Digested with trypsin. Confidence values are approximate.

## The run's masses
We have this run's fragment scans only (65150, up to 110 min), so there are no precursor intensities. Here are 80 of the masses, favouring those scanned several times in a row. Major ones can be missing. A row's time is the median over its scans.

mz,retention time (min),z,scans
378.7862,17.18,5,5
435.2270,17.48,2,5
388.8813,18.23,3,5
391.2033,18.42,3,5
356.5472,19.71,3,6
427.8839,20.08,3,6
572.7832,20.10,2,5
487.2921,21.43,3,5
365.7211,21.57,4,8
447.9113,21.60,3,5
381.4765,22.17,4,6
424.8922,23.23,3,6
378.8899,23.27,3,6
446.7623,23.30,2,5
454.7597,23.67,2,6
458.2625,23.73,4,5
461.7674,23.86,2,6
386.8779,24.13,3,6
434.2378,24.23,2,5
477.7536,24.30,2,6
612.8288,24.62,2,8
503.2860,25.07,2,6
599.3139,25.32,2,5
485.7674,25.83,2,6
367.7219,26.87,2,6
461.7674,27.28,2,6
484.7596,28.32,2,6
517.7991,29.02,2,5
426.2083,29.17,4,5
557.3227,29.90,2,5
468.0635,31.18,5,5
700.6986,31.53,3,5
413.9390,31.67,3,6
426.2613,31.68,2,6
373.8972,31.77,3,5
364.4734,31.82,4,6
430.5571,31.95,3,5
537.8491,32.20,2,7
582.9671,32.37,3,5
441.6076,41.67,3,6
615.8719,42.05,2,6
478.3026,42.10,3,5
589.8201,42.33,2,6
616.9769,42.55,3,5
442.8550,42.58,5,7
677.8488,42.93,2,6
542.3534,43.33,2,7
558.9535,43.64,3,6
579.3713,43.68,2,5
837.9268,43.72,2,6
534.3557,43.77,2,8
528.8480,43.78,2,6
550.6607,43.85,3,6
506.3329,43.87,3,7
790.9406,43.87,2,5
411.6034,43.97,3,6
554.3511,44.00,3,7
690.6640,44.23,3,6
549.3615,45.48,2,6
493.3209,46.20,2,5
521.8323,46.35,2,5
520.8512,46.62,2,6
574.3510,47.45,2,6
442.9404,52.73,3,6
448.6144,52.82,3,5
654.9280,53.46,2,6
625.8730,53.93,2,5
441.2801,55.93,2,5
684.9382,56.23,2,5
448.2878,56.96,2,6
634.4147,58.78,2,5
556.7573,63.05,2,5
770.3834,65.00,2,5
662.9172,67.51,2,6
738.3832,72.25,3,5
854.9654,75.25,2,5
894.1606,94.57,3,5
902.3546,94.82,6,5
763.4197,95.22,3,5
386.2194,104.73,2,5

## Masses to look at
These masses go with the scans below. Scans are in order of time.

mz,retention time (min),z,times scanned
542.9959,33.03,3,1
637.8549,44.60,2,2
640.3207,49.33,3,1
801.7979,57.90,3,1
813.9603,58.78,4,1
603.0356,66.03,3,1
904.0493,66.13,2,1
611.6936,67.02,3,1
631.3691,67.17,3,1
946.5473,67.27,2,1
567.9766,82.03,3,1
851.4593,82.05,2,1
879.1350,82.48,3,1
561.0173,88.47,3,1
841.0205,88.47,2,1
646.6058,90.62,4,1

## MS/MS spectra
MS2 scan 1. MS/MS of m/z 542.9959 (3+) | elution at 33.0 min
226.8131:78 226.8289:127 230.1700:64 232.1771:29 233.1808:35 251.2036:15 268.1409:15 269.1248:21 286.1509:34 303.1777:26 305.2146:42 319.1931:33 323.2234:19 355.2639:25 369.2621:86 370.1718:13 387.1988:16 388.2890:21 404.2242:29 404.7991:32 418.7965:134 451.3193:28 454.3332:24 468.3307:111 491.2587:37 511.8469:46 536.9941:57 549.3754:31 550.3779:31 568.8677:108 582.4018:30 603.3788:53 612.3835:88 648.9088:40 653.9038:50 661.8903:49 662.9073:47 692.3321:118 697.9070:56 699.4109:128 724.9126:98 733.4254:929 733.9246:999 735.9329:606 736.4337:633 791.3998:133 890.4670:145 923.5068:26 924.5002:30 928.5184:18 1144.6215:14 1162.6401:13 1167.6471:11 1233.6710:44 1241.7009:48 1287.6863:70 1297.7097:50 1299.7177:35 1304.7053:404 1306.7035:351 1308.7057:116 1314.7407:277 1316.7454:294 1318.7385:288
Proposed sequence: [TMTpro]-K[TMTpro]VVSNSTQR 0.99
Annotation: 286.1509: y2-NH3+, 303.1777: y2+, 305.2146: cleaved tag, 369.2621: b1++, 387.1988: y3-NH3+, 404.2242: y3+, 418.7965: b2++, 468.3307: b3++, 491.2587: y4+, 511.8469: b4++, 536.9941: parent-H2O+++, 568.8677: b5++, 603.3788: b6-H2O++, 612.3835: b6++, 653.9038: b7-H2O++, 662.9073: b7++, 692.3321: y6+, 791.3998: y7+, 890.4670: y8+

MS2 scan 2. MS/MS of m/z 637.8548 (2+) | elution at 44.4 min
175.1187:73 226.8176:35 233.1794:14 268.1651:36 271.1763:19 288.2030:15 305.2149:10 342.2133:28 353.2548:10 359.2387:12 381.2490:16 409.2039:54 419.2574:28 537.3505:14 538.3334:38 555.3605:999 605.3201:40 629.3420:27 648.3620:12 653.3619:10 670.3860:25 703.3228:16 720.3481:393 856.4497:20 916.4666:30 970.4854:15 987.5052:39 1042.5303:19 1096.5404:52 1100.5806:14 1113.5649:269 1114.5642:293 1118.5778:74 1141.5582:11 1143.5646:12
Proposed sequence: [TMTpro]-NGEDPVAIR 0.99
Annotation: 175.1187: y1+, 268.1651: PVA internal, 271.1763: y2-NH3+, 288.2030: y2+, 305.2149: cleaved tag, 342.2133: y3-NH3+, 359.2387: y3+, 381.2490: PVAI internal, 419.2574: b1+, 538.3334: y5-NH3+, 555.3605: y5+, 605.3201: b3+, 629.3420: parent-NH3++, 653.3619: y6-NH3+, 670.3860: y6+, 703.3228: b4-NH3+, 720.3481: b4+, 856.4497: y8+, 916.4666: b6+, 970.4854: b7-NH3+, 987.5052: b7+, 1100.5806: b8+

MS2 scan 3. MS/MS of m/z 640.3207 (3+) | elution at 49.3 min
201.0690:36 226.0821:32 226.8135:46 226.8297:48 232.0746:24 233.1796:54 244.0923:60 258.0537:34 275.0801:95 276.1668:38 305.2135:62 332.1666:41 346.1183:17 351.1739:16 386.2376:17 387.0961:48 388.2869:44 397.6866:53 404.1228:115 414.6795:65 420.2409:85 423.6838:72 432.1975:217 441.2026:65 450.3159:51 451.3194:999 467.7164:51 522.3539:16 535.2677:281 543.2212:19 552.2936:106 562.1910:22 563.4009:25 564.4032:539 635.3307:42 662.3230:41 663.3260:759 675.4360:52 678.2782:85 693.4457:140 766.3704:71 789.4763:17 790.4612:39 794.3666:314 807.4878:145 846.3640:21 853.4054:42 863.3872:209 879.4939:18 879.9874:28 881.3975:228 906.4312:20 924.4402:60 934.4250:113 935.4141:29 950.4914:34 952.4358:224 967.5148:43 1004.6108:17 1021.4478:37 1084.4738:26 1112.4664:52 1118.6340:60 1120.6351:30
Proposed sequence: [TMTpro]-DDQMSAC[Carbamidomethyl]NEIK[TMTpro] 0.99
Annotation: 232.0746: AC[Carbamidomethyl] internal, 244.0923: DQ internal, 275.0801: C[Carbamidomethyl]N internal, 305.2135: cleaved tag, 346.1183: AC[Carbamidomethyl]N internal, 404.1228: C[Carbamidomethyl]NE internal, 420.2409: b1+, 451.3194: y1+, 535.2677: b2+, 564.4032: y2+, 635.3307: a3+, 663.3260: b3+, 675.4360: y3-H2O+, 693.4457: y3+, 766.3704: a4+, 789.4763: y4-H2O+, 790.4612: y4-NH3+, 794.3666: b4+, 807.4878: y4+, 853.4054: a5+, 863.3872: b5-H2O+, 881.3975: b5+, 924.4402: a6+, 934.4250: b6-H2O+, 935.4141: b6-NH3+, 950.4914: y5-NH3+, 952.4358: b6+, 967.5148: y5+, 1084.4738: a7+, 1112.4664: b7+

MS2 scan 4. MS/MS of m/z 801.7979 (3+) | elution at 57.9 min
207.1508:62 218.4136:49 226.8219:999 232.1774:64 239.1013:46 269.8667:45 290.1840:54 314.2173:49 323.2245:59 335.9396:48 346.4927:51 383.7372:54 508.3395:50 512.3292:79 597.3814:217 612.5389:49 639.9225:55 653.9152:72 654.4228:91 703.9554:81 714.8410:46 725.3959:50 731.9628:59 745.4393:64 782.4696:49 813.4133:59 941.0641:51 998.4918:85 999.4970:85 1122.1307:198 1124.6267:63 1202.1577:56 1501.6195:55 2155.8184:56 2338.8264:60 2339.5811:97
Proposed sequence: [TMTpro]-K[TMTpro]GQTLGLVGESGC[Carbamidomethyl]GK[TMTpro] 0.65 / [TMTpro]-K[TMTpro]GQTLGIVGESGC[Carbamidomethyl]GK[TMTpro] 0.35
Annotation under the best match: 508.3395: y2+, 512.3292: b4++, 597.3814: b6++, 653.9152: b7++, 654.4228: b7++ isotope, 725.3959: y4+, 731.9628: b9++, 998.4918: y7+, 999.4970: y7+ isotope

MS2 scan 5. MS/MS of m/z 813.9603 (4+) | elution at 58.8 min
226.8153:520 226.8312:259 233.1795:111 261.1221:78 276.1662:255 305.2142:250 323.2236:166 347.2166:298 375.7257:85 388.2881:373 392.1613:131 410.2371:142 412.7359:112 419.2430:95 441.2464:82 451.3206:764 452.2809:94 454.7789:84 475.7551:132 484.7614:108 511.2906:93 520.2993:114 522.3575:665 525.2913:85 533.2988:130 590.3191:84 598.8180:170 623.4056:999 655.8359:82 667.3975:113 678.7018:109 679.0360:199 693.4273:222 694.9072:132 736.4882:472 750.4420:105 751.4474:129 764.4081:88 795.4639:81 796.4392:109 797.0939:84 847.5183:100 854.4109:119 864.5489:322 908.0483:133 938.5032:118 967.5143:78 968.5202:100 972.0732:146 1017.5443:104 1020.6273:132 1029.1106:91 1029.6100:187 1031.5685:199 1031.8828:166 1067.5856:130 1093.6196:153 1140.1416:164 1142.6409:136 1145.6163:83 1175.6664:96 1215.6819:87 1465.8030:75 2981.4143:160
Proposed sequence: MPYK[TMTpro]GSVENGAYK[TMTpro]AQGVQLTAK[TMTpro] 0.99
Annotation: 261.1221: PY internal, 305.2142: cleaved tag, 392.1613: b3+, 412.7359: b4++, 441.2464: b5++, 451.3206: y1+, 475.7551: b6-H2O++, 484.7614: b6++, 522.3575: y2+, 525.2913: b7-H2O++, 598.8180: b8++, 623.4056: y3+, 655.8359: b9++, 678.7018: b13+++, 679.0360: b13+++ isotope, 693.4273: PYK[TMTpro] internal, 736.4882: y4+, 750.4420: PYK[TMTpro]G internal, 795.4639: YK[TMTpro]AQ internal, 797.0939: b17+++, 847.5183: y5-NH3+, 864.5489: y5+, 908.0483: y11++, 968.5202: b6+, 972.0732: y13++, 1017.5443: b13++, 1020.6273: y7+, 1029.1106: y14++, 1029.6100: y14++ isotope, 1067.5856: b7+, 1093.6196: y15++, 1145.6163: b16++

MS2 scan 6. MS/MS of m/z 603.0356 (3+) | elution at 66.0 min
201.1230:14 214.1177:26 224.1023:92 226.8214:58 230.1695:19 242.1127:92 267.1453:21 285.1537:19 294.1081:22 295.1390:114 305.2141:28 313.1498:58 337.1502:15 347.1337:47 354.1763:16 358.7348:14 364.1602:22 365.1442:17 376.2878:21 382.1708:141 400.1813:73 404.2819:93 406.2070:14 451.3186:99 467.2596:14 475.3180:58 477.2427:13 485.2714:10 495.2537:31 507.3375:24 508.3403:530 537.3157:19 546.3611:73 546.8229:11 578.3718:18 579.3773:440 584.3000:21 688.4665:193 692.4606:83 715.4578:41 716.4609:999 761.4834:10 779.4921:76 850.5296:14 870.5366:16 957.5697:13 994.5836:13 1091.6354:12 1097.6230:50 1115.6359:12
Proposed sequence: [TMTpro]-VAAGIPGSASLAGK[TMTpro] 0.99
Annotation: 201.1230: SL internal, 224.1023: PGS-H2O internal, 242.1127: PGS internal, 305.2141: cleaved tag, 313.1498: PGSA internal, 376.2878: a1+, 400.1813: PGSAS internal, 404.2819: b1+, 451.3186: y1+, 475.3180: b2+, 508.3403: y2+, 537.3157: y9-H2O++, 546.3611: b3+, 579.3773: y3+, 688.4665: a5+, 692.4606: y4+, 716.4609: b5+, 761.4834: y5-H2O+, 779.4921: y5+, 850.5296: y6+, 870.5366: b7+, 957.5697: b8+, 994.5836: y8+, 1091.6354: y9+, 1097.6230: b10-H2O+, 1115.6359: b10+

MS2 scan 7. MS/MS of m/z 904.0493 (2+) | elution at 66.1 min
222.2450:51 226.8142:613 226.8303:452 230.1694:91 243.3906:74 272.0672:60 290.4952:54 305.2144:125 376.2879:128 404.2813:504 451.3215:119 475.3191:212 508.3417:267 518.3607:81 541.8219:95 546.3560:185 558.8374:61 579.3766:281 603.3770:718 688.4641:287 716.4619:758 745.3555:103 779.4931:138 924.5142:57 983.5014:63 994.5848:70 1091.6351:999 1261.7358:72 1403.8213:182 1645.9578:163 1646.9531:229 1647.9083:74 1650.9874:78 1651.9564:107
Same neutral mass as scan 6, in a different charge state and at about the same time. The peaks in common include scan 6's b3+, b5+, y1+, y2+, y3+, y5+, y8+ and y9+.
Proposed sequence: [TMTpro]-VAAGIPGSASLAGK[TMTpro] 0.99
Annotation: 305.2144: cleaved tag, 376.2879: a1+, 404.2813: b1+, 451.3215: y1+, 475.3191: b2+, 508.3417: y2+, 518.3607: a3+, 546.3560: b3+, 579.3766: y3+, 603.3770: b4+, 688.4641: a5+, 716.4619: b5+, 779.4931: y5+, 994.5848: y8+, 1091.6351: y9+, 1261.7358: y11+, 1403.8213: y13+

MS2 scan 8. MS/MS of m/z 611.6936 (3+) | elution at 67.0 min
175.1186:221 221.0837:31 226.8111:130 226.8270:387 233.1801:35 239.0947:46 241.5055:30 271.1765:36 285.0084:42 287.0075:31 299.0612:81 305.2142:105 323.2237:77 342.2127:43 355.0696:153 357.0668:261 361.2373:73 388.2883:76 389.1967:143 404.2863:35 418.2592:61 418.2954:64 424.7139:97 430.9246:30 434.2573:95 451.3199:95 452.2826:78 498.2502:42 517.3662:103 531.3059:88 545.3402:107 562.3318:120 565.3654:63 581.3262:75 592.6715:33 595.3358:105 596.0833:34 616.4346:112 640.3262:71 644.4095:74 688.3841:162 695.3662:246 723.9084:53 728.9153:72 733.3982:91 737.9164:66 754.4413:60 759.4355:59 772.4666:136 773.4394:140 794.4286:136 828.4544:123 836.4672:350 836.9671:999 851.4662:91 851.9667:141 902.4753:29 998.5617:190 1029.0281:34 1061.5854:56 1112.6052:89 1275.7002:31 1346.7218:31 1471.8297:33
Proposed sequence: [TMTpro]-FLRNPEQVSVALR 0.99
Annotation: 175.1186: y1+, 271.1765: y2-NH3+, 305.2142: cleaved tag, 342.2127: y3-NH3+, 361.2373: b3++, 418.2592: b4++, 452.2826: b1+, 531.3059: b6++, 545.3402: y5+, 565.3654: b2+, 595.3358: b7++, 640.3262: PEQVSV internal, 644.4095: y6+, 688.3841: b9++, 728.9153: b10-H2O++, 737.9164: b10++, 772.4666: y7+, 773.4394: b11++, 998.5617: y9+, 1112.6052: y10+

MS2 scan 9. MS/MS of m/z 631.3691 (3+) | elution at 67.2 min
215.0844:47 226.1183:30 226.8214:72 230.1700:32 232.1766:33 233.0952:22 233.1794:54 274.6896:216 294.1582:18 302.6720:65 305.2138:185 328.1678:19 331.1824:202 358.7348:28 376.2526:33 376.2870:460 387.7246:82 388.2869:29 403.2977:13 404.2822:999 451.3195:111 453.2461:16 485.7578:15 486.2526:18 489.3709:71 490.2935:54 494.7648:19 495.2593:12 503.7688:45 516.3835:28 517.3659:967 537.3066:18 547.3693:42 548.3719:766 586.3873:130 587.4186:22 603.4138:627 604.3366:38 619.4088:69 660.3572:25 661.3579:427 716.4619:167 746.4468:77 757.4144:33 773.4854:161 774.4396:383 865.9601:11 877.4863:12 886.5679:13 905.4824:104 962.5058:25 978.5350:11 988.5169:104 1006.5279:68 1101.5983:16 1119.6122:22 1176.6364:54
Proposed sequence: [TMTpro]-ANNGLMTLGPAPK[TMTpro] 0.99
Annotation: 226.1183: GPA internal, 274.6896: y2++, 305.2138: cleaved tag, 358.7348: y4++, 376.2526: b1+, 451.3195: y1+, 490.2935: b2+, 548.3719: y2+, 604.3366: b3+, 619.4088: y3+, 661.3579: b4+, 716.4619: y4+, 746.4468: a5+, 757.4144: b5-NH3+, 773.4854: y5+, 774.4396: b5+, 877.4863: a6+, 886.5679: y6+, 905.4824: b6+, 978.5350: a7+, 988.5169: b7-H2O+, 1006.5279: b7+, 1101.5983: b8-H2O+, 1119.6122: b8+, 1176.6364: b9+

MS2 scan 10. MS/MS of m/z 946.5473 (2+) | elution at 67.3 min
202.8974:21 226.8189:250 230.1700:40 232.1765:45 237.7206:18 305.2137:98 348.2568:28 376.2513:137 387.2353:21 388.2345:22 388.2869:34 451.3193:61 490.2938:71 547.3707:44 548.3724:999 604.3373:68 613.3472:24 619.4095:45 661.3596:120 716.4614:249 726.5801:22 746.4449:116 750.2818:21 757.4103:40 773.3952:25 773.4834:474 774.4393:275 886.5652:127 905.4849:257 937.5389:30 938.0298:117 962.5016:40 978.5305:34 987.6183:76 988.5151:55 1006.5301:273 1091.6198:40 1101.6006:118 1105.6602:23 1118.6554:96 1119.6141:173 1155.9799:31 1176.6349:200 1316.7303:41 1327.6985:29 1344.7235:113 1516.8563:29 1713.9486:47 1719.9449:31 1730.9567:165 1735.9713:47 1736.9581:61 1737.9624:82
The same neutral mass as scan 9, in a different charge state and at about the same time. Shared peaks include that scan's b8+, b9+, y1+, y2+, y3+, y4+, y5+ and y6+.
Proposed sequence: [TMTpro]-ANNGLMTLGPAPK[TMTpro] 0.99
Annotation: 305.2137: cleaved tag, 348.2568: a1+, 376.2513: b1+, 451.3193: y1+, 490.2938: b2+, 548.3724: y2+, 604.3373: b3+, 619.4095: y3+, 661.3596: b4+, 716.4614: y4+, 746.4449: a5+, 757.4103: b5-NH3+, 773.4834: y5+, 774.4393: b5+, 886.5652: y6+, 905.4849: b6+, 937.5389: parent-H2O++, 938.0298: parent-NH3++, 978.5305: a7+, 987.6183: y7+, 988.5151: b7-H2O+, 1006.5301: b7+, 1091.6198: a8+, 1101.6006: b8-H2O+, 1118.6554: y8+, 1119.6141: b8+, 1176.6349: b9+, 1316.7303: a11+, 1327.6985: b11-NH3+, 1344.7235: b11+, 1516.8563: y12+

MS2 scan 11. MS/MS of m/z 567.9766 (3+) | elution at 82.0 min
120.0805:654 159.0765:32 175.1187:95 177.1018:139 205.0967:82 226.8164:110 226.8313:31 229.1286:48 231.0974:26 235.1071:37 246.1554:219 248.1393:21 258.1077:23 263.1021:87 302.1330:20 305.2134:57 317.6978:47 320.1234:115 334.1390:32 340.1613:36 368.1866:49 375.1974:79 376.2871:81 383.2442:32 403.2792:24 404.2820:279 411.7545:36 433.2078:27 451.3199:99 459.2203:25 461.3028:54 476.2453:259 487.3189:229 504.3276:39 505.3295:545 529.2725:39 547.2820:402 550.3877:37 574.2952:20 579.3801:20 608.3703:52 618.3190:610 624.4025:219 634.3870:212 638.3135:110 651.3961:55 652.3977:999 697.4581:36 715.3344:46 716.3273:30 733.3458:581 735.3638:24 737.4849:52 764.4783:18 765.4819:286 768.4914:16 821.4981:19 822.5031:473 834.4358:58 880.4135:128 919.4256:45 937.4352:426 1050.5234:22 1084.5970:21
Proposed sequence: [TMTpro]-VTFLGFDAATEAR 0.99
Annotation: 120.0805: Imm-F, 175.1187: y1+, 177.1018: GF-CO internal, 205.0967: GF internal, 229.1286: y2-NH3+, 231.0974: TE internal, 235.1071: FD-CO internal, 246.1554: y2+, 258.1077: DAA internal, 263.1021: FD internal, 302.1330: ATE internal, 305.2134: cleaved tag, 320.1234: GFD internal, 334.1390: FDA internal, 375.1974: y3+, 376.2871: a1+, 404.2820: b1+, 433.2078: LGFD internal, 459.2203: y4-NH3+, 476.2453: y4+, 487.3189: b2-H2O+, 505.3295: b2+, 529.2725: y5-H2O+, 547.2820: y5+, 618.3190: y6+, 624.4025: a3+, 634.3870: b3-H2O+, 652.3977: b3+, 715.3344: y7-H2O+, 733.3458: y7+, 737.4849: a4+, 765.4819: b4+, 822.5031: b5+, 880.4135: y8+, 919.4256: y9-H2O+, 937.4352: y9+, 1050.5234: y10+, 1084.5970: b7+
Likely co-fragmented peptide: [TMTpro]-SMDPVVAFVK[TMTpro] (3+, m/z 567.67): 451.3199: y1+, 550.3877: y2+, 638.3135: b3+, 697.4581: y3+, 735.3638: b4+, 768.4914: y4+, 834.4358: b5+

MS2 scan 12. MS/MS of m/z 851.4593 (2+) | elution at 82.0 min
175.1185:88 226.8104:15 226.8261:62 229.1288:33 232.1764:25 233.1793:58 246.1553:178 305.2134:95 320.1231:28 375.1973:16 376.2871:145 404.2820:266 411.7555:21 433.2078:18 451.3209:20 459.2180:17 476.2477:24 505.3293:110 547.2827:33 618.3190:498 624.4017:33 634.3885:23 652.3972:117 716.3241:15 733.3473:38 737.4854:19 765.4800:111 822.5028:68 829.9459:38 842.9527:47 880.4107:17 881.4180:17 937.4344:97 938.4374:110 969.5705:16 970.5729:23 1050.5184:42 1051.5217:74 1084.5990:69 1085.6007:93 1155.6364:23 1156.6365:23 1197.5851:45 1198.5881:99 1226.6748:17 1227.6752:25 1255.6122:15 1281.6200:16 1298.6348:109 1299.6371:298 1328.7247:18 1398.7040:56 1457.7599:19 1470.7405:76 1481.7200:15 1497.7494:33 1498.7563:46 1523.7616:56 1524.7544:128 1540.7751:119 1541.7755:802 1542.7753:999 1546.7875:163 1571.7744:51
The same neutral mass as scan 11, in a different charge state and at about the same time. The peaks in common include that scan's y3+, y4+, y5+, y6+, y7+, y8+, y9+ and y10+.
Proposed sequence: [TMTpro]-VTFLGFDAATEAR 0.99
Annotation: 175.1185: y1+, 229.1288: y2-NH3+, 246.1553: y2+, 305.2134: cleaved tag, 320.1231: GFD internal, 375.1973: y3+, 376.2871: a1+, 404.2820: b1+, 433.2078: LGFD internal, 459.2180: y4-NH3+, 476.2477: y4+, 505.3293: b2+, 547.2827: y5+, 618.3190: y6+, 624.4017: a3+, 634.3885: b3-H2O+, 652.3972: b3+, 716.3241: y7-NH3+, 733.3473: y7+, 737.4854: a4+, 765.4800: b4+, 822.5028: b5+, 842.9527: parent-NH3++, 880.4107: y8+, 881.4180: y8+ isotope, 937.4344: y9+, 938.4374: y9+ isotope, 969.5705: b6+, 1050.5184: y10+, 1084.5990: b7+, 1085.6007: b7+ isotope, 1155.6364: b8+, 1156.6365: b8+ isotope, 1197.5851: y11+, 1226.6748: b9+, 1227.6752: b9+ isotope, 1298.6348: y12+

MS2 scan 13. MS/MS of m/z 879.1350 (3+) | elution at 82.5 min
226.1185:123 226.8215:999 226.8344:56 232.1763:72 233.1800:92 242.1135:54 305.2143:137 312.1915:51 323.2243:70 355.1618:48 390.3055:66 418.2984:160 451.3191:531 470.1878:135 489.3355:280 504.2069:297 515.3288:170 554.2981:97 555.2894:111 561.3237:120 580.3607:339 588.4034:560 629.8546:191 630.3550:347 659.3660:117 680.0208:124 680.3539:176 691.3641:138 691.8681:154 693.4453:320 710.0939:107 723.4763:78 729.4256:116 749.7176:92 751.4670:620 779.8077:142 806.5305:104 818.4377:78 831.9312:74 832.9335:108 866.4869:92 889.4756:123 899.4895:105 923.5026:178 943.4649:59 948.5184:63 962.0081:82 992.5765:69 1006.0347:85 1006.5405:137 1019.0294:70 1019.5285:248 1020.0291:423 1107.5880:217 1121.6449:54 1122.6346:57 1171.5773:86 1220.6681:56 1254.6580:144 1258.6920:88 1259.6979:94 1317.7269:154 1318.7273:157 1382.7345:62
Proposed sequence: [TMTpro]-IAVYPGSFDPITM[Oxidation]GHVDIINR 0.99
Annotation: 242.1135: PGS internal, 305.2143: cleaved tag, 312.1915: PIT internal, 390.3055: a1+, 418.2984: b1+, 489.3355: b2+, 504.2069: PGSFD internal, 515.3288: y4+, 588.4034: b3+, 630.3550: y5+, 659.3660: y12-CH4SO++, 691.3641: y12++, 691.8681: y12++ isotope, 723.4763: a4+, 729.4256: y6+, 751.4670: b4+, 866.4869: y7+, 923.5026: y8+, 992.5765: b7+, 1006.5405: y9-CH4SO+, 1107.5880: y10-CH4SO+, 1121.6449: b8-H2O+, 1171.5773: y10+, 1220.6681: y11-CH4SO+, 1254.6580: b9+, 1317.7269: y12-CH4SO+, 1318.7273: y12-CH4SO+ isotope

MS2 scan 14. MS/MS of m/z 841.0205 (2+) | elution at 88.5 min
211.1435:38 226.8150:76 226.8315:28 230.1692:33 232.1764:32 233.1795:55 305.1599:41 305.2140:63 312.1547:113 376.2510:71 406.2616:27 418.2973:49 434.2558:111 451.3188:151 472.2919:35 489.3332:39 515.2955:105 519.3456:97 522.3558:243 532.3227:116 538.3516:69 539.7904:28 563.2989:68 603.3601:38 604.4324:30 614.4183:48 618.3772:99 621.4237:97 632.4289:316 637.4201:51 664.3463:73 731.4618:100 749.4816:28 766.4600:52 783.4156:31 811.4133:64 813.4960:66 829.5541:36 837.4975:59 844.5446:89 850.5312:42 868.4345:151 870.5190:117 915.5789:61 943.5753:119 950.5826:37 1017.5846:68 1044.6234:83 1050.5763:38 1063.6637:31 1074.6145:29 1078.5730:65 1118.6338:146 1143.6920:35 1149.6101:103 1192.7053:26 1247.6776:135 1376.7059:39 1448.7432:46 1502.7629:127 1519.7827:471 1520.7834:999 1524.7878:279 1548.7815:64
Proposed sequence: [TMTpro]-ALELLAEVSK[TMTpro] 0.99
Annotation: 305.2140: cleaved tag, 376.2510: b1+, 451.3188: y1+, 489.3332: b2+, 538.3516: y2+, 618.3772: b3+, 637.4201: y3+, 731.4618: b4+, 766.4600: y4+, 837.4975: y5+, 844.5446: b5+, 915.5789: b6+, 950.5826: y6+, 1044.6234: b7+, 1063.6637: y7+, 1143.6920: b8+, 1192.7053: y8+
Likely co-fragmented peptide: [TMTpro]-EETFGPLAPLFR (2+, m/z 840.97): 532.3227: y4+, 563.2989: b2+, 603.3601: y5+, 664.3463: b3+, 811.4133: b4+, 813.4960: y7+, 868.4345: b5+, 870.5190: y8+, 1017.5846: y9+, 1078.5730: b7+, 1118.6338: y10+, 1149.6101: b8+, 1247.6776: y11+

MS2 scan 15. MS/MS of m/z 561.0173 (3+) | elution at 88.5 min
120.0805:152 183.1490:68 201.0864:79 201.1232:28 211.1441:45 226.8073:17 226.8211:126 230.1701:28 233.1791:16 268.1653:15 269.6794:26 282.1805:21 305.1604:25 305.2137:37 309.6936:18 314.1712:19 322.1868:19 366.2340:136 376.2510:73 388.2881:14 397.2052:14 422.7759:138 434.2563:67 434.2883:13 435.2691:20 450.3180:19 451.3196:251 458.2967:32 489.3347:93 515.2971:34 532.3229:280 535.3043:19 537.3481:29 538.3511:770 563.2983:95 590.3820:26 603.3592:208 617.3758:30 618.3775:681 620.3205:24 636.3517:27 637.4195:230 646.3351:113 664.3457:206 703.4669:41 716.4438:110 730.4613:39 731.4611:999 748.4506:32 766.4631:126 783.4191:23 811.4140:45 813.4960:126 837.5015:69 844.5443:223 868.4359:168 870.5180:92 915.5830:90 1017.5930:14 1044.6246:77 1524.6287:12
Same neutral mass as scan 14, at another charge and at about the same time. Recurring here: that scan's b5+, b6+, b7+, y1+, y2+, y3+, y4+ and y5+.
Proposed sequence: [TMTpro]-ALELLAEVSK[TMTpro] 0.99
Annotation: 201.0864: AE internal, 269.6794: y2++, 305.2137: cleaved tag, 314.1712: LAE internal, 376.2510: b1+, 434.2883: y1-NH3+, 451.3196: y1+, 489.3347: b2+, 538.3511: y2+, 590.3820: a3+, 618.3775: b3+, 637.4195: y3+, 703.4669: a4+, 731.4611: b4+, 748.4506: y4-H2O+, 766.4631: y4+, 837.5015: y5+, 844.5443: b5+, 915.5830: b6+, 1044.6246: b7+
Likely co-fragmented peptide: [TMTpro]-EETFGPLAPLFR (3+, m/z 560.98): 322.1868: y2+, 435.2691: y3+, 532.3229: y4+, 563.2983: b2+, 603.3592: y5+, 664.3457: b3+, 716.4438: y6+, 811.4140: b4+, 813.4960: y7+, 868.4359: b5+, 870.5180: y8+, 1017.5930: y9+

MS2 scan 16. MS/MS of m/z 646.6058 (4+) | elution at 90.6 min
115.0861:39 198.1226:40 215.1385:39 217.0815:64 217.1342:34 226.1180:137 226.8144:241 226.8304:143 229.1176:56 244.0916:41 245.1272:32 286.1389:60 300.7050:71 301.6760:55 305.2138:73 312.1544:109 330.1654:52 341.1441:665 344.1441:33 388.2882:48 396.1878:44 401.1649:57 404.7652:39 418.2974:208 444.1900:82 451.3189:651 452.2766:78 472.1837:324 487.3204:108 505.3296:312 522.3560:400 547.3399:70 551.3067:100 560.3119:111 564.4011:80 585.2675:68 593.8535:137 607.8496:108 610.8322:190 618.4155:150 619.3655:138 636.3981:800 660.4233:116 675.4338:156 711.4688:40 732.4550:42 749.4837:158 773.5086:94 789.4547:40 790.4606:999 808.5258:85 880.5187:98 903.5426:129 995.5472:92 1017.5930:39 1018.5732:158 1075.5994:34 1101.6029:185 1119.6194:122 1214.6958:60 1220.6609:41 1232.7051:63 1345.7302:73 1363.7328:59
Proposed sequence: [TMTpro]-LSLGDLDTLMPQDMINAK[TMTpro] 0.99
Annotation: 198.1226: PQ-CO internal, 215.1385: TL internal, 217.0815: DT internal, 226.1180: PQ internal, 229.1176: DL internal, 244.0916: QD internal, 286.1389: LGD internal, 305.2138: cleaved tag, 312.1544: LDT-H2O internal, 330.1654: LDT internal, 341.1441: PQD internal, 344.1441: DLD internal, 401.1649: GDLD internal, 418.2974: b1+, 451.3189: y1+, 472.1837: MPQD internal, 487.3204: b2-H2O+, 505.3296: b2+, 522.3560: y2+, 585.2675: PQDMI internal, 610.8322: y8++, 618.4155: b3+, 619.3655: y3-NH3+, 636.3981: y3+, 675.4338: b4+, 732.4550: y4-NH3+, 749.4837: y4+, 790.4606: b5+, 880.5187: y5+, 903.5426: b6+, 995.5472: y6+, 1018.5732: b7+, 1101.6029: b8-H2O+, 1119.6194: b8+, 1214.6958: b9-H2O+, 1220.6609: y8+, 1232.7051: b9+, 1345.7302: b10-H2O+, 1363.7328: b10+

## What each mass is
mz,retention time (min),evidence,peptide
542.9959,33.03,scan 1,[TMTpro]-K[TMTpro]VVSNSTQR
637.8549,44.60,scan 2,[TMTpro]-NGEDPVAIR
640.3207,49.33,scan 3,[TMTpro]-DDQMSAC[Carbamidomethyl]NEIK[TMTpro]
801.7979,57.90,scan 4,[TMTpro]-K[TMTpro]GQTLGLVGESGC[Carbamidomethyl]GK[TMTpro] (I or L uncertain)
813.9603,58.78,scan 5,MPYK[TMTpro]GSVENGAYK[TMTpro]AQGVQLTAK[TMTpro]
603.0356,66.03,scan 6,[TMTpro]-VAAGIPGSASLAGK[TMTpro]
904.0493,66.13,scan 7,[TMTpro]-VAAGIPGSASLAGK[TMTpro]
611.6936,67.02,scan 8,[TMTpro]-FLRNPEQVSVALR
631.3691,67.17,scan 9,[TMTpro]-ANNGLMTLGPAPK[TMTpro]
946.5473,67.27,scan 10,[TMTpro]-ANNGLMTLGPAPK[TMTpro]
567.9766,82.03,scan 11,[TMTpro]-VTFLGFDAATEAR
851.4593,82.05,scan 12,[TMTpro]-VTFLGFDAATEAR
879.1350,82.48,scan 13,[TMTpro]-IAVYPGSFDPITM[Oxidation]GHVDIINR
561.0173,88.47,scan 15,[TMTpro]-ALELLAEVSK[TMTpro]
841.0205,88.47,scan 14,[TMTpro]-ALELLAEVSK[TMTpro]
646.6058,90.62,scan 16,[TMTpro]-LSLGDLDTLMPQDMINAK[TMTpro]